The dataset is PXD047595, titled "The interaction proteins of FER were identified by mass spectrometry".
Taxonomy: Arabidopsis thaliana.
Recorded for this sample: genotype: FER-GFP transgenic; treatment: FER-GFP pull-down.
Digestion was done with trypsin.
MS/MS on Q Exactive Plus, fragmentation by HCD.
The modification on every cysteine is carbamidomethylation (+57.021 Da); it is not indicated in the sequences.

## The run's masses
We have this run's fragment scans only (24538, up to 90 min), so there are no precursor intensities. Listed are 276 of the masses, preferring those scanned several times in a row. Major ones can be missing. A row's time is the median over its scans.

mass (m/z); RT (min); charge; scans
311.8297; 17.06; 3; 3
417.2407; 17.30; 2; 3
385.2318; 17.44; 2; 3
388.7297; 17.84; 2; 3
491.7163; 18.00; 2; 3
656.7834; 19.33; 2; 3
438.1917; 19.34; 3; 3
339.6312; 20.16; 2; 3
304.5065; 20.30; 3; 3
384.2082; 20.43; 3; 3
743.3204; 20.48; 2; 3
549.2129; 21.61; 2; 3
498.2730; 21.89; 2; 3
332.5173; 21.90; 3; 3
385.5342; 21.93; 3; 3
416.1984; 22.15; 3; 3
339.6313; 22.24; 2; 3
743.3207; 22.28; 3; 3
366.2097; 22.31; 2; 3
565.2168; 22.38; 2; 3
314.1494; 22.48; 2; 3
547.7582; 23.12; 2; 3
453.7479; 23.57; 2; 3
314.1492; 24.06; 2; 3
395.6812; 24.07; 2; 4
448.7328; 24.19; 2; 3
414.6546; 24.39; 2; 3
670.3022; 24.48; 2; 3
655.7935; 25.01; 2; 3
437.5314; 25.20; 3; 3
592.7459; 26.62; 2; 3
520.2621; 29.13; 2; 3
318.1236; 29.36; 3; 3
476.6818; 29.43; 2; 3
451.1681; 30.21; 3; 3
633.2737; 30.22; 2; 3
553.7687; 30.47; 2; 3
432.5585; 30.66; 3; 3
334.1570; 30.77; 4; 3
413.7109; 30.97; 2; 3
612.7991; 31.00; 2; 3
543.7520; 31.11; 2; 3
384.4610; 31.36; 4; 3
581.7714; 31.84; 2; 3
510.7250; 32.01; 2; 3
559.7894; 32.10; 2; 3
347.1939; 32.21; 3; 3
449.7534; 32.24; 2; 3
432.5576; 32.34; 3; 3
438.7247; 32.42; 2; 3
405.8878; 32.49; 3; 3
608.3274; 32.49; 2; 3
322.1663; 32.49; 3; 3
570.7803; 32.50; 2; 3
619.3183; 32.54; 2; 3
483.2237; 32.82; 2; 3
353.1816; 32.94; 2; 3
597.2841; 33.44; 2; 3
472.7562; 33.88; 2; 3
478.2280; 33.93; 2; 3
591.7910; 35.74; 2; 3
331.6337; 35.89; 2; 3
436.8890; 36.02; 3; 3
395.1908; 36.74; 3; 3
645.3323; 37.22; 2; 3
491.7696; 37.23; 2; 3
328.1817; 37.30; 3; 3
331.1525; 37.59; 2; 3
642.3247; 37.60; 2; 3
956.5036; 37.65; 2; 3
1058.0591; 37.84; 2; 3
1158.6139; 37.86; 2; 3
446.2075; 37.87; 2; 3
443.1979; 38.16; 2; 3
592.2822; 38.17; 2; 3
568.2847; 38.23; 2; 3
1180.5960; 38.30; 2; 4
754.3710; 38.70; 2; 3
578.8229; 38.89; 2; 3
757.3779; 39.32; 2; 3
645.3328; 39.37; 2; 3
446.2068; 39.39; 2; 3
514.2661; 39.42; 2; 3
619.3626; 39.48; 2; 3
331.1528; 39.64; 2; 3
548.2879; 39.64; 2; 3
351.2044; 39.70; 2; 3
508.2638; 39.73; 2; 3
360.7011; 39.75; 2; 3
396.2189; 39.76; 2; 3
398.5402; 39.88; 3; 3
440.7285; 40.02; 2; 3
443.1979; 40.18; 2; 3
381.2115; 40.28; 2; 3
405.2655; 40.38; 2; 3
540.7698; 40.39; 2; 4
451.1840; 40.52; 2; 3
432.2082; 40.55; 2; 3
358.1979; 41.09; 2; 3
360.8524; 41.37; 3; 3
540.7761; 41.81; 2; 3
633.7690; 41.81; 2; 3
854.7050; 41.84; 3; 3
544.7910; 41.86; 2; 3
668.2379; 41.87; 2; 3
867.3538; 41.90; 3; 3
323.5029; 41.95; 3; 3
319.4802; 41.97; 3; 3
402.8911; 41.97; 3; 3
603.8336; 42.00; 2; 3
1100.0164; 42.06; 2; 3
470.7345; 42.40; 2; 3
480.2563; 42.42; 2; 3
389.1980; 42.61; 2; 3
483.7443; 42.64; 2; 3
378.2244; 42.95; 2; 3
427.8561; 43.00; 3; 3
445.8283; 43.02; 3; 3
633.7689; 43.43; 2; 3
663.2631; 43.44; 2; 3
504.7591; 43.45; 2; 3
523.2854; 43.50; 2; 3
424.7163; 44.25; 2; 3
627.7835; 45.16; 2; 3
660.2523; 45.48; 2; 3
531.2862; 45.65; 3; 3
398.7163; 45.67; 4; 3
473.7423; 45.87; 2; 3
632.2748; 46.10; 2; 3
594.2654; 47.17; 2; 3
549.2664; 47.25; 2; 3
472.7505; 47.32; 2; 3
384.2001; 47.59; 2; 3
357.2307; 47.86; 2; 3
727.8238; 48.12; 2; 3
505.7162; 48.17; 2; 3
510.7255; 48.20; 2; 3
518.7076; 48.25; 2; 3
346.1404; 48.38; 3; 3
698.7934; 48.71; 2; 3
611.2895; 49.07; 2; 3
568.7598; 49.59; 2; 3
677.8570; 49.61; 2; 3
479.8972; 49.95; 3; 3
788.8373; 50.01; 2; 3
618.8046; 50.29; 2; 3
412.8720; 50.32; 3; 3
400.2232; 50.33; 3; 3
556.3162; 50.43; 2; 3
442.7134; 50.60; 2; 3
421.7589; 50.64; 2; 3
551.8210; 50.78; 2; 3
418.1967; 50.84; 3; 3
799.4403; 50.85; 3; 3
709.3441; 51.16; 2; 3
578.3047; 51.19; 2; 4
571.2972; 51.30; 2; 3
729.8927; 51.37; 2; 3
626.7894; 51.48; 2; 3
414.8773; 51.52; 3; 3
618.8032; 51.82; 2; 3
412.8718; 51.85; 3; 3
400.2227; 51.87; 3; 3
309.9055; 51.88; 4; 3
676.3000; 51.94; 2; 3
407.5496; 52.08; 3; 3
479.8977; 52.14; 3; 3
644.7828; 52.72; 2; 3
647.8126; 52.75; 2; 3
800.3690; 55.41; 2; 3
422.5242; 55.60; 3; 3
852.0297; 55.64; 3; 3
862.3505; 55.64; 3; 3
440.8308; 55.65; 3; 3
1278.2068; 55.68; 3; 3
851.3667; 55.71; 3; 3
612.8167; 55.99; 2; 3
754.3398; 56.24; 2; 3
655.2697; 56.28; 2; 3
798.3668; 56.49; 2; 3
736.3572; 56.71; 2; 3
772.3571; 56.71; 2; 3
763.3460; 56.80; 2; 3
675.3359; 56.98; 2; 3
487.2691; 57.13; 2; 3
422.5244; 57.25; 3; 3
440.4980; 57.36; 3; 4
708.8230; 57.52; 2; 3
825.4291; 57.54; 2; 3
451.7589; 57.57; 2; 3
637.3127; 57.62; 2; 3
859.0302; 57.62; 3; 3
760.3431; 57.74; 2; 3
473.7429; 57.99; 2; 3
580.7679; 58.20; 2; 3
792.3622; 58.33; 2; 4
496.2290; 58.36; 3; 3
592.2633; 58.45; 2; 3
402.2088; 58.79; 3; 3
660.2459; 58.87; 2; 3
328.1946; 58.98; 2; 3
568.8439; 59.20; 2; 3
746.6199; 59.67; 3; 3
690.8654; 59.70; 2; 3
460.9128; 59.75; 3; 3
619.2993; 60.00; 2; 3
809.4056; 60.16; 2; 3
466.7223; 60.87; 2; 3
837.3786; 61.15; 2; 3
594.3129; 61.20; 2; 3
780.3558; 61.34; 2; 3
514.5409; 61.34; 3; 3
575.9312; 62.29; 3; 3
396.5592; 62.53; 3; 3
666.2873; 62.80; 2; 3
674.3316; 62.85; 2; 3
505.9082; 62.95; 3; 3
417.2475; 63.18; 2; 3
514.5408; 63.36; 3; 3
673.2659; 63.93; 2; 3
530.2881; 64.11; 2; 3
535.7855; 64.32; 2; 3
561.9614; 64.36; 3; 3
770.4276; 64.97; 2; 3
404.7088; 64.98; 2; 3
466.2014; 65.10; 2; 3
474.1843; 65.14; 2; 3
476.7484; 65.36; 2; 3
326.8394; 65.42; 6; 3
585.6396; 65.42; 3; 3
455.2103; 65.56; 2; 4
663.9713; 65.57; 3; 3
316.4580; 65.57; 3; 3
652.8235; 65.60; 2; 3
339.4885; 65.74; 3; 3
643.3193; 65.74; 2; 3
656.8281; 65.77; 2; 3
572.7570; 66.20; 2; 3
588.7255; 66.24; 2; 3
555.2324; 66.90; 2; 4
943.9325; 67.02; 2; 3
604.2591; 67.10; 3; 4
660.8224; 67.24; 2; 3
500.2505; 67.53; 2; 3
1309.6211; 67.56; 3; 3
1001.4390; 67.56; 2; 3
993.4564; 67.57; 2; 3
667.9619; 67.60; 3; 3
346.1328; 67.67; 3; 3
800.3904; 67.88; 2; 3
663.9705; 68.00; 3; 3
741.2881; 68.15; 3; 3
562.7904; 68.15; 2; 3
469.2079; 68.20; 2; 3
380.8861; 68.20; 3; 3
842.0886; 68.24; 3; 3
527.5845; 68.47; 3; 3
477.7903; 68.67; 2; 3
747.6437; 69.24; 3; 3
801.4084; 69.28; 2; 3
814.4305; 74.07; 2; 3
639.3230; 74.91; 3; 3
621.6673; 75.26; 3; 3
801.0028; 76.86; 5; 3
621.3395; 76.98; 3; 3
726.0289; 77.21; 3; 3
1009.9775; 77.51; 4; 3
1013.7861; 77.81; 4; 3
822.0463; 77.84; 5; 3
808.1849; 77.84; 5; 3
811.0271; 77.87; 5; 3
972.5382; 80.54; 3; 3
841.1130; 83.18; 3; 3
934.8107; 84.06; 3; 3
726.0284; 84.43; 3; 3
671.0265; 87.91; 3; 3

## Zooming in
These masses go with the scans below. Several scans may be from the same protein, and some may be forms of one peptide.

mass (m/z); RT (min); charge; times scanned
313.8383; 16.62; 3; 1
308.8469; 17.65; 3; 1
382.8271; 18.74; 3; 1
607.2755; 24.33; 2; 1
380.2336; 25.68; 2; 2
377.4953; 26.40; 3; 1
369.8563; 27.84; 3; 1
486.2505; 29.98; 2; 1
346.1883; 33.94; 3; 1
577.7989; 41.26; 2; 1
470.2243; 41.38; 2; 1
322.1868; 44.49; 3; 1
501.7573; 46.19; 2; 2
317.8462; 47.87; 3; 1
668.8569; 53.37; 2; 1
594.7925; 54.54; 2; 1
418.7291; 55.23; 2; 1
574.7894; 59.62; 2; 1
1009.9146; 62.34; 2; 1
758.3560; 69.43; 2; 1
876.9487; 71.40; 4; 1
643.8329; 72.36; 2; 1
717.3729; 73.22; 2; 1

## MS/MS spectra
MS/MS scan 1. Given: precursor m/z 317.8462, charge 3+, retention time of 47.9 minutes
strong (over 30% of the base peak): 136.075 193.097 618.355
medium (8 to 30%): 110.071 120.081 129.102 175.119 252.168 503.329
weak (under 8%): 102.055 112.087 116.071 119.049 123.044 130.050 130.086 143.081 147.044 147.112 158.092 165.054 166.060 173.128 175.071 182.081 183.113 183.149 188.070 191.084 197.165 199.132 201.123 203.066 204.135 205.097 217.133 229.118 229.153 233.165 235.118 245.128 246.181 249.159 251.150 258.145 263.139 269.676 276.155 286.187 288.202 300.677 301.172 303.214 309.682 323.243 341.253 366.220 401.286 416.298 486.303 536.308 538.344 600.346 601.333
Candidate: GYIDSLKR 98%
Matched peaks: 112.087 imm R-NH3, 136.075 imm Y, 158.092 y1-NH3+, 173.128 internal-SL-CO, 175.071 internal-DS-CO, 175.119 y1+, 183.113 internal-SL-H2O, 193.097 a2+, 201.123 internal-SL, 203.066 internal-DS, 229.118 internal-ID, 252.168 y4++, 286.187 y2-NH3+, 300.677 y5-H2O++, 303.214 y2+, 309.682 y5++, 366.220 y6++, 416.298 y3+, 486.303 y4-NH3+, 503.329 y4+, 600.346 y5-H2O+, 601.333 y5-NH3+, 618.355 y5+

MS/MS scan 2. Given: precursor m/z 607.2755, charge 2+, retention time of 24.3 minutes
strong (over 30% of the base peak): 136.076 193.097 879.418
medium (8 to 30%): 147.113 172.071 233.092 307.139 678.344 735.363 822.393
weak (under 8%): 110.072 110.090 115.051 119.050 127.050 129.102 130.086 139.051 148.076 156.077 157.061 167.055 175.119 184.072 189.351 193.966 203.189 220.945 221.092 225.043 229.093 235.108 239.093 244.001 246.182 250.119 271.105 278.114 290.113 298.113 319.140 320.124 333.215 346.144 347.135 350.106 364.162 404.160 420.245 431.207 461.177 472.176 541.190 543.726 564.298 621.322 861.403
Candidate: GGGYGSGGGGSSSVK 99%
Matched peaks: 115.051 b2+, 129.102 y1-H2O+, 130.086 y1-NH3+, 136.076 imm Y, 147.113 y1+, 172.071 b3+, 193.097 internal-GY-CO, 221.092 internal-GY, 229.093 internal-GGGG, 246.182 y2+, 278.114 internal-GGY, 333.215 y3+, 420.245 y4+, 431.207 y11-H2O++, 461.177 b6-H2O+, 564.298 y6+, 621.322 y7+, 678.344 y8+, 735.363 y9+, 822.393 y10+, 861.403 y11-H2O+, 879.418 y11+

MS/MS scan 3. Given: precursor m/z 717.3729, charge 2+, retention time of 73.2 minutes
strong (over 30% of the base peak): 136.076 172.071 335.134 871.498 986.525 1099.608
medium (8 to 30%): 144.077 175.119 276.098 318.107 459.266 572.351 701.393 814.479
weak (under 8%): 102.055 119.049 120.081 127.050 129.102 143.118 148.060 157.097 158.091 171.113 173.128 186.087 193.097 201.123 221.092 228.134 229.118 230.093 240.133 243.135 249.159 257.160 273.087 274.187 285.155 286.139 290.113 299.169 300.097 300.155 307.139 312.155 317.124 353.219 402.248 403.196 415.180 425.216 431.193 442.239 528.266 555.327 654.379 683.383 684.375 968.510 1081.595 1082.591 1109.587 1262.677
Candidate: NGYLDGLEIGQVR 99%
Matched peaks: 102.055 imm E, 136.076 imm Y, 143.118 internal-GL-CO, 144.077 a2+, 158.091 y1-NH3+, 171.113 internal-GL, 172.071 b2+, 175.119 y1+, 186.087 internal-GQ, 193.097 internal-GY-CO, 201.123 internal-LD-CO, 221.092 internal-GY, 228.134 internal-QV, 229.118 internal-LD, 243.135 internal-LE, 257.160 y2-NH3+, 274.187 y2+, 285.155 internal-GQV, 286.139 internal-LDG, 299.169 internal-IGQ, 300.155 internal-GLE, 307.139 a3+, 317.124 b3-H2O+, 318.107 b3-NH3+, 335.134 b3+, 402.248 y3+, 415.180 internal-DGLE, 431.193 b4-NH3+, 442.239 y4-NH3+, 459.266 y4+, 555.327 y5-NH3+, 572.351 y5+, 683.383 y6-H2O+, 701.393 y6+, 814.479 y7+, 871.498 y8+, 968.510 y9-H2O+, 986.525 y9+, 1081.595 y10-H2O+, 1082.591 y10-NH3+, 1099.608 y10+, 1262.677 y11+

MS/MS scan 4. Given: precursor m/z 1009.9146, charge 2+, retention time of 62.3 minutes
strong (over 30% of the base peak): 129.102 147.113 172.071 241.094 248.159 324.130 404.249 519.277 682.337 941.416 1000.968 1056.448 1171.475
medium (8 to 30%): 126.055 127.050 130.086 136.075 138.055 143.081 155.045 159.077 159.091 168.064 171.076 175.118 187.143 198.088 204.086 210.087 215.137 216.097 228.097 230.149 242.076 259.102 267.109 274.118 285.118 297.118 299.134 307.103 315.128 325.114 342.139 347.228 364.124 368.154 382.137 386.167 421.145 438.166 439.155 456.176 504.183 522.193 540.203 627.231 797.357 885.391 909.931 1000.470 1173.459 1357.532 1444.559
Candidate: GNSTGGTSWDDGSDYDGVTK 99%
Matched peaks: 129.102 y1-H2O+, 130.086 y1-NH3+, 136.075 imm Y, 147.113 y1+, 155.045 b2-NH3+, 159.077 internal-TG, 159.091 imm W, 172.071 b2+, 198.088 internal-TGG-H2O, 216.097 internal-TGG, 230.149 y2-H2O+, 241.094 b3-H2O+, 242.076 b3-NH3+, 248.159 y2+, 259.102 b3+, 274.118 internal-SW, 342.139 b4-H2O+, 347.228 y3+, 404.249 y4+, 456.176 b6-H2O+, 519.277 y5+, 682.337 y6+, 797.357 y7+, 941.416 y9+, 1056.448 y10+, 1171.475 y11+, 1357.532 y12+

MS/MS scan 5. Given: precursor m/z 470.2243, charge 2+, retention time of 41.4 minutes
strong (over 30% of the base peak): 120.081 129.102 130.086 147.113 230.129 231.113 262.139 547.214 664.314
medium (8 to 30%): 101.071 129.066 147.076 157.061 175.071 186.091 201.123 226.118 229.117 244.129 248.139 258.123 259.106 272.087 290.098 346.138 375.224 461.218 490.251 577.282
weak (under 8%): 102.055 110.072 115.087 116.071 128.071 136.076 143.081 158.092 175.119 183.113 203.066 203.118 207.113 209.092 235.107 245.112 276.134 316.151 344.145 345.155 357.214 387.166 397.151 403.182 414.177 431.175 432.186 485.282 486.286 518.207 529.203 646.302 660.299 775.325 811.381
Candidate: QFSSDLDK 99%
Matched peaks: 101.071 a1+, 120.081 imm F, 129.102 y1-H2O+, 130.086 y1-NH3+, 147.076 internal-SS-CO, 147.113 y1+, 157.061 internal-SS-H2O, 175.071 internal-SS, 201.123 internal-DL-CO, 203.066 internal-SD, 207.113 internal-FS-CO, 229.117 internal-DL, 235.107 internal-FS, 244.129 y2-H2O+, 245.112 y2-NH3+, 248.139 a2+, 258.123 b2-H2O+, 259.106 b2-NH3+, 262.139 y2+, 272.087 internal-SSD-H2O, 276.134 b2+, 290.098 internal-SSD, 316.151 internal-SDL, 344.145 internal-DLD, 345.155 b3-H2O+, 346.138 b3-NH3+, 357.214 y3-H2O+, 375.224 y3+, 403.182 internal-SSDL, 431.175 internal-SDLD, 432.186 b4-H2O+, 461.218 prec-H2O++, 490.251 y4+, 547.214 b5-H2O+, 577.282 y5+, 646.302 y6-H2O+, 660.299 b6-H2O+, 664.314 y6+, 775.325 b7-H2O+, 811.381 y7+

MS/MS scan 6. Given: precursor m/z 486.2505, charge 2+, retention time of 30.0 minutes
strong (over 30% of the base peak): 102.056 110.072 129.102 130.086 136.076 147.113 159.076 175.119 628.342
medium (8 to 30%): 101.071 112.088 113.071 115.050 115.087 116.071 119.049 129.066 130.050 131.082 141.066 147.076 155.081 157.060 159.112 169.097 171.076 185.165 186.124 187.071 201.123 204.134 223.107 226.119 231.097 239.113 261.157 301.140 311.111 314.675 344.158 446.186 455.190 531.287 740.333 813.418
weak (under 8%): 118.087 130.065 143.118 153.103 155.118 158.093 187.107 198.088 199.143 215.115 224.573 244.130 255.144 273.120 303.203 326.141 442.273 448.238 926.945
Candidate: TGGGAPGGIER 98%
Matched peaks: 102.056 imm E, 112.088 imm R-NH3, 131.082 a2+, 141.066 b2-H2O+, 158.093 y1-NH3+, 159.076 b2+, 175.119 y1+, 198.088 b3-H2O+, 226.119 internal-GAP, 273.120 b4+, 314.675 y6++, 344.158 b5+, 531.287 y5+, 628.342 y6+, 813.418 y9+

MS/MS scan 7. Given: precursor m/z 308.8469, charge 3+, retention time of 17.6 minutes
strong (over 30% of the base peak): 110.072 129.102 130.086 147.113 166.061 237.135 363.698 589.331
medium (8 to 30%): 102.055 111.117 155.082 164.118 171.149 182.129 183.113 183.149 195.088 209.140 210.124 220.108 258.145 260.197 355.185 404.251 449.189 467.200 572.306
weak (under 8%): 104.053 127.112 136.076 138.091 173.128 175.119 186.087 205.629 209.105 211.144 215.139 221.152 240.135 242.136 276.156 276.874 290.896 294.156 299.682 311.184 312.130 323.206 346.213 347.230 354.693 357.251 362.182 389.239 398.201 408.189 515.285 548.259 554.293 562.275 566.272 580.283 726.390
Candidate: VVHGQGSIK 99%
Matched peaks: 110.072 imm H, 129.102 y1-H2O+, 130.086 y1-NH3+, 147.113 y1+, 171.149 a2+, 186.087 internal-GQ, 195.088 internal-HG, 209.140 internal-VH-CO, 237.135 internal-VH, 258.145 y5-NH3++, 260.197 y2+, 294.156 internal-VHG, 347.230 y3+, 354.693 y7-H2O++, 355.185 y7-NH3++, 363.698 y7++, 404.251 y4+, 515.285 y5-NH3+, 572.306 y6-NH3+, 589.331 y6+, 726.390 y7+

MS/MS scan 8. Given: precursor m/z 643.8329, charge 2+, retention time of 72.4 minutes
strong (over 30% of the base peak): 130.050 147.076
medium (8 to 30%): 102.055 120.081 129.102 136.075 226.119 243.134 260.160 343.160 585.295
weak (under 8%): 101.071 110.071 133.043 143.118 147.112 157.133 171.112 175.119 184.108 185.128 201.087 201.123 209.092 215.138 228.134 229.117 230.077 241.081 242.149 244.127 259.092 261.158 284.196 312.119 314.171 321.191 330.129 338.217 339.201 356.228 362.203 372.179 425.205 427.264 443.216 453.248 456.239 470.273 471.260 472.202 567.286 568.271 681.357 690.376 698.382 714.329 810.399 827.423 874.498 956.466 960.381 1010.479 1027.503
Candidate: NKLNDLEEALQ 98%
Matched peaks: 101.071 imm Q, 102.055 imm E, 130.050 y1-NH3+, 147.076 y1+, 157.133 internal-AL-CO, 185.128 internal-AL, 201.087 internal-EA, 201.123 internal-DL-CO, 226.119 b2-NH3+, 228.134 internal-LN, 229.117 internal-DL, 230.077 internal-ND, 241.081 internal-EE-H2O, 242.149 y2-H2O+, 243.134 y2-NH3+, 259.092 internal-EE, 260.160 y2+, 312.119 internal-EEA-H2O, 314.171 y3-NH3+, 330.129 internal-EEA, 338.217 b3-H2O+, 339.201 b3-NH3+, 343.160 internal-LND, 356.228 b3+, 443.216 y4-NH3+, 453.248 b4-NH3+, 470.273 b4+, 472.202 internal-NDLE, 567.286 b5-H2O+, 568.271 b5-NH3+, 585.295 b5+, 681.357 b6-NH3+, 698.382 b6+, 810.399 b7-NH3+, 827.423 b7+, 956.466 b8+, 1010.479 b9-NH3+, 1027.503 b9+

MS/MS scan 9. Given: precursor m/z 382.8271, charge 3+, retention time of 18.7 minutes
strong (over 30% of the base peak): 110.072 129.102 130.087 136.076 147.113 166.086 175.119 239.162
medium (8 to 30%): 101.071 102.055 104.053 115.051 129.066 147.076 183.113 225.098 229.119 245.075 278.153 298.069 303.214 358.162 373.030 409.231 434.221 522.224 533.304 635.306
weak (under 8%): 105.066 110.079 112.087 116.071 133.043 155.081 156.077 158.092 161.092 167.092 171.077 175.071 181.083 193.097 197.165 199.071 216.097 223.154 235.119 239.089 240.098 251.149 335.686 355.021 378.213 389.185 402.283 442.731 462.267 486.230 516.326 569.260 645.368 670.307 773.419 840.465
Candidate: VM(ox)DDTCPHR 95%
Matched peaks: 104.053 imm M, 110.072 imm H, 112.087 imm R-NH3, 133.043 imm C(cam), 158.092 y1-NH3+, 175.119 y1+, 183.113 b2-CH4SO+, 409.231 y3+, 569.260 y4+, 670.307 y5+

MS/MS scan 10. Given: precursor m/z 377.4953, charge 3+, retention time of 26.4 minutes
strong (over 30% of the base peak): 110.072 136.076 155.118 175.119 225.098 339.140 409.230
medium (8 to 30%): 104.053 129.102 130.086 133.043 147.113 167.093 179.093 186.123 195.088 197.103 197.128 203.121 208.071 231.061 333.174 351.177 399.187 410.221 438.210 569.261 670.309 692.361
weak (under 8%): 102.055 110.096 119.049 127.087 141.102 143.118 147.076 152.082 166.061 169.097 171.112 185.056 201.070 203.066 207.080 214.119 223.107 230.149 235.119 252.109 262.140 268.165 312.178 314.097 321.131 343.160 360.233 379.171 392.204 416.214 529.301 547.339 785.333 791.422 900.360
Against scan 9, this peptide measures about 16.00 Da lighter. Recurring here: scan 9's y1+, y3+, y4+ and y5+.
Candidate: VMDDTCPHR 99%
Matched peaks: 104.053 imm M, 110.072 imm H, 133.043 imm C(cam), 175.119 y1+, 203.121 a2+, 312.178 y2+, 392.204 y3-NH3+, 409.230 y3+, 569.261 y4+, 670.309 y5+, 785.333 y6+, 900.360 y7+

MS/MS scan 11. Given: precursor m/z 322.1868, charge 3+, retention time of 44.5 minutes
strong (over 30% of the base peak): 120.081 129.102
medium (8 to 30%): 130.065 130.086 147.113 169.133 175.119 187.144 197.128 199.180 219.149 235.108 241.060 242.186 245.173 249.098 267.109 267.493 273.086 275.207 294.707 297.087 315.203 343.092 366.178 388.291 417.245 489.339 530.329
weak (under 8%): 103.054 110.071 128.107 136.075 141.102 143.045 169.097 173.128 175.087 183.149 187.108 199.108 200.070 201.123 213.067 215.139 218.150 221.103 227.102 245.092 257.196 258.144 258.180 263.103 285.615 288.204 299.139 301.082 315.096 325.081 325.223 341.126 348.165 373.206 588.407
Candidate: NDFVTLKK 99%
Matched peaks: 120.081 imm F, 129.102 y1-H2O+, 130.086 y1-NH3+, 147.113 y1+, 245.173 y4++, 257.196 y2-H2O+, 258.180 y2-NH3+, 275.207 y2+, 294.707 y5++, 388.291 y3+, 417.245 y7-NH3++, 489.339 y4+, 588.407 y5+

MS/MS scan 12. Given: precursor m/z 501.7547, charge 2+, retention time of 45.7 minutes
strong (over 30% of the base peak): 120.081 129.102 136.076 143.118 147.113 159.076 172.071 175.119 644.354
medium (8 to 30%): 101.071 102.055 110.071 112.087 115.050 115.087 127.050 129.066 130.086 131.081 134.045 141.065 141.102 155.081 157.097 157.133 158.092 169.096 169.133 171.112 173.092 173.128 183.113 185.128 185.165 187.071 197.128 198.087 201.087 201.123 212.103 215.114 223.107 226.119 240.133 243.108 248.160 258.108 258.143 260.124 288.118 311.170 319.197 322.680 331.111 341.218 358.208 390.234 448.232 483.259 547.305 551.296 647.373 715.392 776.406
Candidate: TGEAPVCLR 99%
Matched peaks: 102.055 imm E, 112.087 imm R-NH3, 131.081 a2+, 141.065 b2-H2O+, 158.092 y1-NH3+, 159.076 b2+, 175.119 y1+, 258.108 internal-GEA, 260.124 a3+, 288.118 b3+, 322.680 y5++, 448.232 y3+, 547.305 y4+, 644.354 y5+, 715.392 y6+

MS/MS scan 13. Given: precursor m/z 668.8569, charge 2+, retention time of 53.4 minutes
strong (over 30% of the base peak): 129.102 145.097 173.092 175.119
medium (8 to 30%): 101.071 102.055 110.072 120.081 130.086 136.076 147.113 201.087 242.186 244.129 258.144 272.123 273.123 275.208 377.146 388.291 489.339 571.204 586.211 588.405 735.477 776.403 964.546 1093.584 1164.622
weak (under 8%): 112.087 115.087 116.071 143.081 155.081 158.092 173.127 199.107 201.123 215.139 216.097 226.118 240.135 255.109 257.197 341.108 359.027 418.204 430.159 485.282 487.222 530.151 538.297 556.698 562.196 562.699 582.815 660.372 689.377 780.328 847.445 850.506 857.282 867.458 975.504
Compared with scan 11, this peptide measures about 372.16 Da heavier. The peaks in common include scan 11's y1+, y2+, y3+, y4+ and y5+.
Candidate: TAAENDFVTLKK 99%
Matched peaks: 102.055 imm E, 115.087 internal-AA-CO, 120.081 imm F, 129.102 y1-H2O+, 130.086 y1-NH3+, 143.081 internal-AA, 145.097 a2+, 147.113 y1+, 155.081 b2-H2O+, 173.092 b2+, 173.127 internal-VT-CO, 201.087 internal-AE, 201.123 internal-VT, 215.139 internal-TL, 226.118 b3-H2O+, 242.186 internal-LK, 244.129 b3+, 257.197 y2-H2O+, 272.123 internal-AAE, 275.208 y2+, 377.146 internal-NDF, 388.291 y3+, 430.159 internal-AEND, 489.339 y4+, 538.297 y9-H2O++, 582.815 y10++, 588.405 y5+, 735.477 y6+, 850.506 y7+, 964.546 y8+, 1093.584 y9+, 1164.622 y10+

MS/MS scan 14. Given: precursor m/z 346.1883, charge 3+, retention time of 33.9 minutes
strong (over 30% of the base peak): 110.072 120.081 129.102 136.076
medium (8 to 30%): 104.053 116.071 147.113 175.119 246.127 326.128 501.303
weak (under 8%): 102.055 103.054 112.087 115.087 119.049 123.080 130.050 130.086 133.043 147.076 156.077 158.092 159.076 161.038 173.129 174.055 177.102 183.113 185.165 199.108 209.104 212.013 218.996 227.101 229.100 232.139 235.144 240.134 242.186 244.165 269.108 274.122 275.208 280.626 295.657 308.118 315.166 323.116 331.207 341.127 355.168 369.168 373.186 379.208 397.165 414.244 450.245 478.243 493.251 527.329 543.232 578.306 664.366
Candidate: CIVYPEKK 98%
Matched peaks: 102.055 imm E, 129.102 y1-H2O+, 130.086 y1-NH3+, 133.043 a1+, 136.076 imm Y, 147.113 y1+, 246.127 a2+, 274.122 b2+, 275.208 y2+, 373.186 b3+, 501.303 y4+, 664.366 y5+

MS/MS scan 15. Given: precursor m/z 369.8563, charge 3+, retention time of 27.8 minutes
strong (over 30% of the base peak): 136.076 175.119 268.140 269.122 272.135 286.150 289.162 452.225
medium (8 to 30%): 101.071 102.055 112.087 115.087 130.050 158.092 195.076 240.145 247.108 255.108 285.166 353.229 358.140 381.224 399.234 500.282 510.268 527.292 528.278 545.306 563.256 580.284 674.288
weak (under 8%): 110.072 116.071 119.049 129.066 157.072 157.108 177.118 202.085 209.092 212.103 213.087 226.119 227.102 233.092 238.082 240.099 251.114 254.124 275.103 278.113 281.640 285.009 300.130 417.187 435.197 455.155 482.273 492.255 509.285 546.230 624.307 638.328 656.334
Candidate: ERIEQYNR 99%
Matched peaks: 101.071 imm Q, 102.055 a1+, 112.087 imm R-NH3, 136.076 imm Y, 157.108 y1-H2O+, 158.092 y1-NH3+, 175.119 y1+, 268.140 b2-H2O+, 269.122 b2-NH3+, 272.135 y2-NH3+, 278.113 internal-YN, 286.150 b2+, 289.162 y2+, 381.224 b3-H2O+, 399.234 b3+, 435.197 y3-NH3+, 452.225 y3+, 500.282 a4+, 510.268 b4-H2O+, 527.292 internal-RIEQ, 528.278 b4+, 563.256 y4-NH3+, 580.284 y4+, 638.328 b5-H2O+, 656.334 b5+

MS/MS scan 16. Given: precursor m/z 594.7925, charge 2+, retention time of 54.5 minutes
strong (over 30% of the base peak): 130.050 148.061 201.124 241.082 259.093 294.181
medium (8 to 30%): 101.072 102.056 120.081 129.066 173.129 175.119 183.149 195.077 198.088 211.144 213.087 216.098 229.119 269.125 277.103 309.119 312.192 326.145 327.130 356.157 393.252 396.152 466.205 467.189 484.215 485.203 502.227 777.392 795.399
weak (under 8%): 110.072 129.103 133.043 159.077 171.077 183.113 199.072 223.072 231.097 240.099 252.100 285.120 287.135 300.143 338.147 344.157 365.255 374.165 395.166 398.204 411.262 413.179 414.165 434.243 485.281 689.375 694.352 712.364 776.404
Candidate: QSQSAPLTVEE 99%
Matched peaks: 101.072 a1+, 102.056 imm E, 130.050 y1-H2O+, 148.061 y1+, 159.077 internal-SA, 173.129 internal-TV-CO, 183.113 internal-TV-H2O, 183.149 internal-PL-CO, 198.088 b2-H2O+, 199.072 b2-NH3+, 201.124 internal-TV, 211.144 internal-PL, 216.098 b2+, 229.119 internal-VE, 259.093 y2-H2O+, 269.125 internal-QSA-H2O, 277.103 y2+, 287.135 internal-QSA, 294.181 internal-PLT-H2O, 312.192 internal-PLT, 326.145 b3-H2O+, 327.130 b3-NH3+, 344.157 b3+, 374.165 internal-SQSA, 411.262 internal-PLTV, 413.179 b4-H2O+, 414.165 b4-NH3+, 484.215 b5-H2O+, 485.203 b5-NH3+, 502.227 b5+, 694.352 b7-H2O+, 712.364 b7+, 795.399 b8-H2O+

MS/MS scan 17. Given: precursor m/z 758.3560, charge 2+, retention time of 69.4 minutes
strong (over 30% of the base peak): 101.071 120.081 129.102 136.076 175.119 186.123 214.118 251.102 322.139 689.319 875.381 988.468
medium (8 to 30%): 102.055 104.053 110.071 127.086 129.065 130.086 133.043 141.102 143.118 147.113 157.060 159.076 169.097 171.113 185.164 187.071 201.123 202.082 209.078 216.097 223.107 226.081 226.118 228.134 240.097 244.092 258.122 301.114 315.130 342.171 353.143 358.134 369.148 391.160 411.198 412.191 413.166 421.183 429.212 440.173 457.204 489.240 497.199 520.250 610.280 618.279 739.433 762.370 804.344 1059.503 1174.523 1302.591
Candidate: NVQDAIADAEQRGE 99%
Matched peaks: 101.071 imm Q, 102.055 imm E, 186.123 a2+, 187.071 y2-H2O+, 214.118 b2+, 315.130 internal-QDA, 342.171 b3+, 440.173 b4-NH3+, 457.204 b4+, 489.240 y4+, 618.279 y5+, 689.319 y6+, 804.344 y7+, 875.381 y8+, 988.468 y9+, 1059.503 y10+, 1174.523 y11+, 1302.591 y12+

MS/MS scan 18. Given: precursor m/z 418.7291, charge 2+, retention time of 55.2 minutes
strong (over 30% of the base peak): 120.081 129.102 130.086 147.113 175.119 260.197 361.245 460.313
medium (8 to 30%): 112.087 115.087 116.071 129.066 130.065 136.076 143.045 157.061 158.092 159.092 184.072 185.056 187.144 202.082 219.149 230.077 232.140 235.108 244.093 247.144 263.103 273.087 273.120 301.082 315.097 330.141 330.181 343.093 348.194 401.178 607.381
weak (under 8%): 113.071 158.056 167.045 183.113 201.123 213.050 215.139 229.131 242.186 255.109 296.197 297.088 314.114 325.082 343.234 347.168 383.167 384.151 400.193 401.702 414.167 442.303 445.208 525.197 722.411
Against scan 11, the neutral mass is about 128.09 Da lighter. Recurring here: that scan's y1+. Shifted by that mass: scan 11's y3+ to 260.197 (y2+ here), y4+ to 361.245 (y3+ here), y5+ to 460.313 (y4+ here).
Candidate: NDFVTLK 99%
Matched peaks: 120.081 imm F, 129.102 y1-H2O+, 130.086 y1-NH3+, 147.113 y1+, 202.082 a2+, 213.050 b2-NH3+, 230.077 b2+, 242.186 y2-H2O+, 260.197 y2+, 330.181 internal-FVT-H2O, 343.234 y3-H2O+, 348.194 internal-FVT, 361.245 y3+, 442.303 y4-H2O+, 460.313 y4+, 607.381 y5+, 722.411 y6+

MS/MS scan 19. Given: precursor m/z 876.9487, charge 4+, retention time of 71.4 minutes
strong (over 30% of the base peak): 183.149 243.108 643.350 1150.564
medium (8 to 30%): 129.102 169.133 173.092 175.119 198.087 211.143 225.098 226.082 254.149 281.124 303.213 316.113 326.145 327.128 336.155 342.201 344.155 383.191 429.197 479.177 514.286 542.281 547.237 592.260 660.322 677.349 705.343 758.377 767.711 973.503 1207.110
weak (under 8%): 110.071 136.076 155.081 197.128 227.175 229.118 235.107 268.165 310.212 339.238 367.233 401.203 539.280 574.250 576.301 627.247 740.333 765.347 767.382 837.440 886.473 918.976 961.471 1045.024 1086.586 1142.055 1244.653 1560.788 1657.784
Candidate: unidentified

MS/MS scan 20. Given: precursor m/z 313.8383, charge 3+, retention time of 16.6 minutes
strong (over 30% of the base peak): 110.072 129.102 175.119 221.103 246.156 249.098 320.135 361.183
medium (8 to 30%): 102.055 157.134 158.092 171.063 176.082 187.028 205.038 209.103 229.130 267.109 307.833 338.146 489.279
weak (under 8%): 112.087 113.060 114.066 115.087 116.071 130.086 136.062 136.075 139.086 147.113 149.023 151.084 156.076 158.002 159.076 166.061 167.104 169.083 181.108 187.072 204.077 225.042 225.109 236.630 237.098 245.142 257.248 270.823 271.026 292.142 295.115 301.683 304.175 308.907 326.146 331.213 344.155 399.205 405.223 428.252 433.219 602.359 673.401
Candidate: EHALKDAR 99%
Matched peaks: 102.055 a1+, 110.072 imm H, 112.087 imm R-NH3, 158.092 y1-NH3+, 159.076 internal-DA-CO, 175.119 y1+, 181.108 internal-HA-CO, 187.072 internal-DA, 209.103 internal-HA, 229.130 y2-NH3+, 236.630 y4-NH3++, 245.142 y4++, 246.156 y2+, 249.098 b2-H2O+, 267.109 b2+, 270.823 y7+++, 301.683 y5++, 307.833 prec-H2O+++, 320.135 b3-H2O+, 338.146 b3+, 344.155 y3-NH3+, 361.183 y3+, 428.252 internal-ALKD, 433.219 b4-H2O+, 489.279 y4+, 602.359 y5+, 673.401 y6+

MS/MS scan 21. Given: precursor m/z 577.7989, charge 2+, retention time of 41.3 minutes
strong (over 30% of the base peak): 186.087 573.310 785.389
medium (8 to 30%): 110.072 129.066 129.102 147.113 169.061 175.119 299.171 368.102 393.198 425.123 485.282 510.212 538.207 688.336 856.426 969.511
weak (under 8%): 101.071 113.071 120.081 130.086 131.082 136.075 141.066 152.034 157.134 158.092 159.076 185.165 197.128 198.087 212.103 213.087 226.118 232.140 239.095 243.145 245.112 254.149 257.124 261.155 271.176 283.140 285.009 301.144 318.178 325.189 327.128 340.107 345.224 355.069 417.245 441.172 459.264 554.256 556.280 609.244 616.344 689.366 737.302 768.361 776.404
Candidate: GQIAPDNNIGR 99%
Matched peaks: 101.071 imm Q, 158.092 a2+, 169.061 b2-NH3+, 175.119 y1+, 186.087 b2+, 213.087 internal-PD, 232.140 y2+, 271.176 a3+, 299.171 b3+, 327.128 internal-PDN, 345.224 y3+, 393.198 y7++, 441.172 internal-PDNN, 459.264 y4+, 554.256 internal-PDNNI, 556.280 y5-NH3+, 573.310 y5+, 688.336 y6+, 768.361 y7-NH3+, 785.389 y7+, 856.426 y8+, 969.511 y9+

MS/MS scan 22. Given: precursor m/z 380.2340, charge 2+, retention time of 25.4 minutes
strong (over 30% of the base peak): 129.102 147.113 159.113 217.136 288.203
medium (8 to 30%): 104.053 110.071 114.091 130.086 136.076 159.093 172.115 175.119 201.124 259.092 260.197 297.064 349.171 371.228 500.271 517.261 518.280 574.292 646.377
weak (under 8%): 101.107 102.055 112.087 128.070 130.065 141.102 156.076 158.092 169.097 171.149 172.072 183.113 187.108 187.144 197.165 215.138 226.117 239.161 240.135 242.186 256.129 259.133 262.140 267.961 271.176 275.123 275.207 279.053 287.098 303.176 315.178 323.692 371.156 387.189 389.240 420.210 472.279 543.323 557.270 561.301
Candidate: ISGIEIK 45%; LSGIELK 45%
The sequence fits with Ile and with Leu.
Matched peaks under the best match: 101.107 imm K, 102.055 imm E, 129.102 y1-H2O+, 130.086 y1-NH3+, 147.113 y1+, 183.113 b2-H2O+, 201.124 b2+, 240.135 b3-H2O+, 242.186 y2-H2O+, 260.197 y2+, 315.178 y6-NH3++, 323.692 y6++, 371.228 b4+, 389.240 y3+, 472.279 a5+, 500.271 b5+, 646.377 y6+

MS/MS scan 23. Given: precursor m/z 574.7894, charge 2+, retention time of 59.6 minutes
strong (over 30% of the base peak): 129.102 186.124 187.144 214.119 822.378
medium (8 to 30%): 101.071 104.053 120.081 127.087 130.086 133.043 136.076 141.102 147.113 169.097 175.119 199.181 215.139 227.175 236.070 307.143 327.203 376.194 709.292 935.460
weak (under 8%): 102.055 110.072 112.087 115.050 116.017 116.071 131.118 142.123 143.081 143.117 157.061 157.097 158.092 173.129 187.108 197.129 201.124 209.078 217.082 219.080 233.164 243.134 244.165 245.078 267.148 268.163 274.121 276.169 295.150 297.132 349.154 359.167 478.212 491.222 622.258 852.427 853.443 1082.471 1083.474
Candidate: NVILSMDNSR 99%
Matched peaks: 104.053 imm M, 112.087 imm R-NH3, 158.092 y1-NH3+, 175.119 y1+, 186.124 a2+, 214.119 b2+, 327.203 b3+, 359.167 y3-NH3+, 376.194 y3+, 491.222 y4+, 622.258 y5+, 709.292 y6+, 822.378 y7+, 935.460 y8+

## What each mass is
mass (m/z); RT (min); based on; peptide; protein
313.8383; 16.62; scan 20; EHALKDAR; KRT2 of Homo sapiens (or a close relative), a contaminant
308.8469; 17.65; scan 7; VVHGQGSIK; YMF19
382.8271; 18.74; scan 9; VM(ox)DDTCPHR; PTC52
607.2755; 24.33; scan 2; GGGYGSGGGGSSSVK; KRT2 of Homo sapiens (or a close relative), a contaminant
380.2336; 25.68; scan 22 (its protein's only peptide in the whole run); ISGIEIK (I or L uncertain); Polygalacturonase (A0A178W4T2) (rests on one peptide)
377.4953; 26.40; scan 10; VMDDTCPHR; PTC52
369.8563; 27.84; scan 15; ERIEQYNR; atpA
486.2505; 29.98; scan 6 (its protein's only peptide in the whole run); TGGGAPGGIER; At1g15400 (rests on one peptide)
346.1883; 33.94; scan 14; CIVYPEKK; AT5g01210/F7J8_190 (Q9LFB5)
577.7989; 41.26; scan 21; GQIAPDNNIGR; TIF3F1
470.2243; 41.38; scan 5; QFSSDLDK; atpA
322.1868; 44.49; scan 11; NDFVTLKK; KRT2 of Homo sapiens (or a close relative), a contaminant
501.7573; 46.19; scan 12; TGEAPVCLR; LRX4 (or a close relative)
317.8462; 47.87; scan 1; GYIDSLKR; KRT2 of Homo sapiens (or a close relative), a contaminant
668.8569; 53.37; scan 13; TAAENDFVTLKK; KRT2 of Homo sapiens (or a close relative), a contaminant
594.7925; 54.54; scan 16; QSQSAPLTVEE; atpA
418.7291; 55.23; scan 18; NDFVTLK; KRT2 of Homo sapiens (or a close relative), a contaminant
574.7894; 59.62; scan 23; NVILSMDNSR; KRT2 of Homo sapiens (or a close relative), a contaminant
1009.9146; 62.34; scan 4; GNSTGGTSWDDGSDYDGVTK; JAL34
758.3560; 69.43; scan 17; NVQDAIADAEQRGE; KRT2 of Homo sapiens (or a close relative), a contaminant
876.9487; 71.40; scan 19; unassigned; -
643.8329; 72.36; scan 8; NKLNDLEEALQ; KRT2 of Homo sapiens (or a close relative), a contaminant
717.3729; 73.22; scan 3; NGYLDGLEIGQVR; atpA

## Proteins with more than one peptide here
- Scans 1, 2, 8, 11, 13, 17, 18, 20 and 23: 9 peptides of Keratin, type II cytoskeletal 2 epidermal (KRT2, P35908, Homo sapiens), a common contaminant. These scans cover residues 231-238, 276-287, 332-341, 419-450 and 609-623 of its 639 residues.
- Scans 3, 5, 15 and 16: 4 peptides of ATP synthase subunit alpha, chloroplastic (atpA, P56757). These scans cover residues 15-22, 398-405, 423-433 and 443-455 of its 507 residues.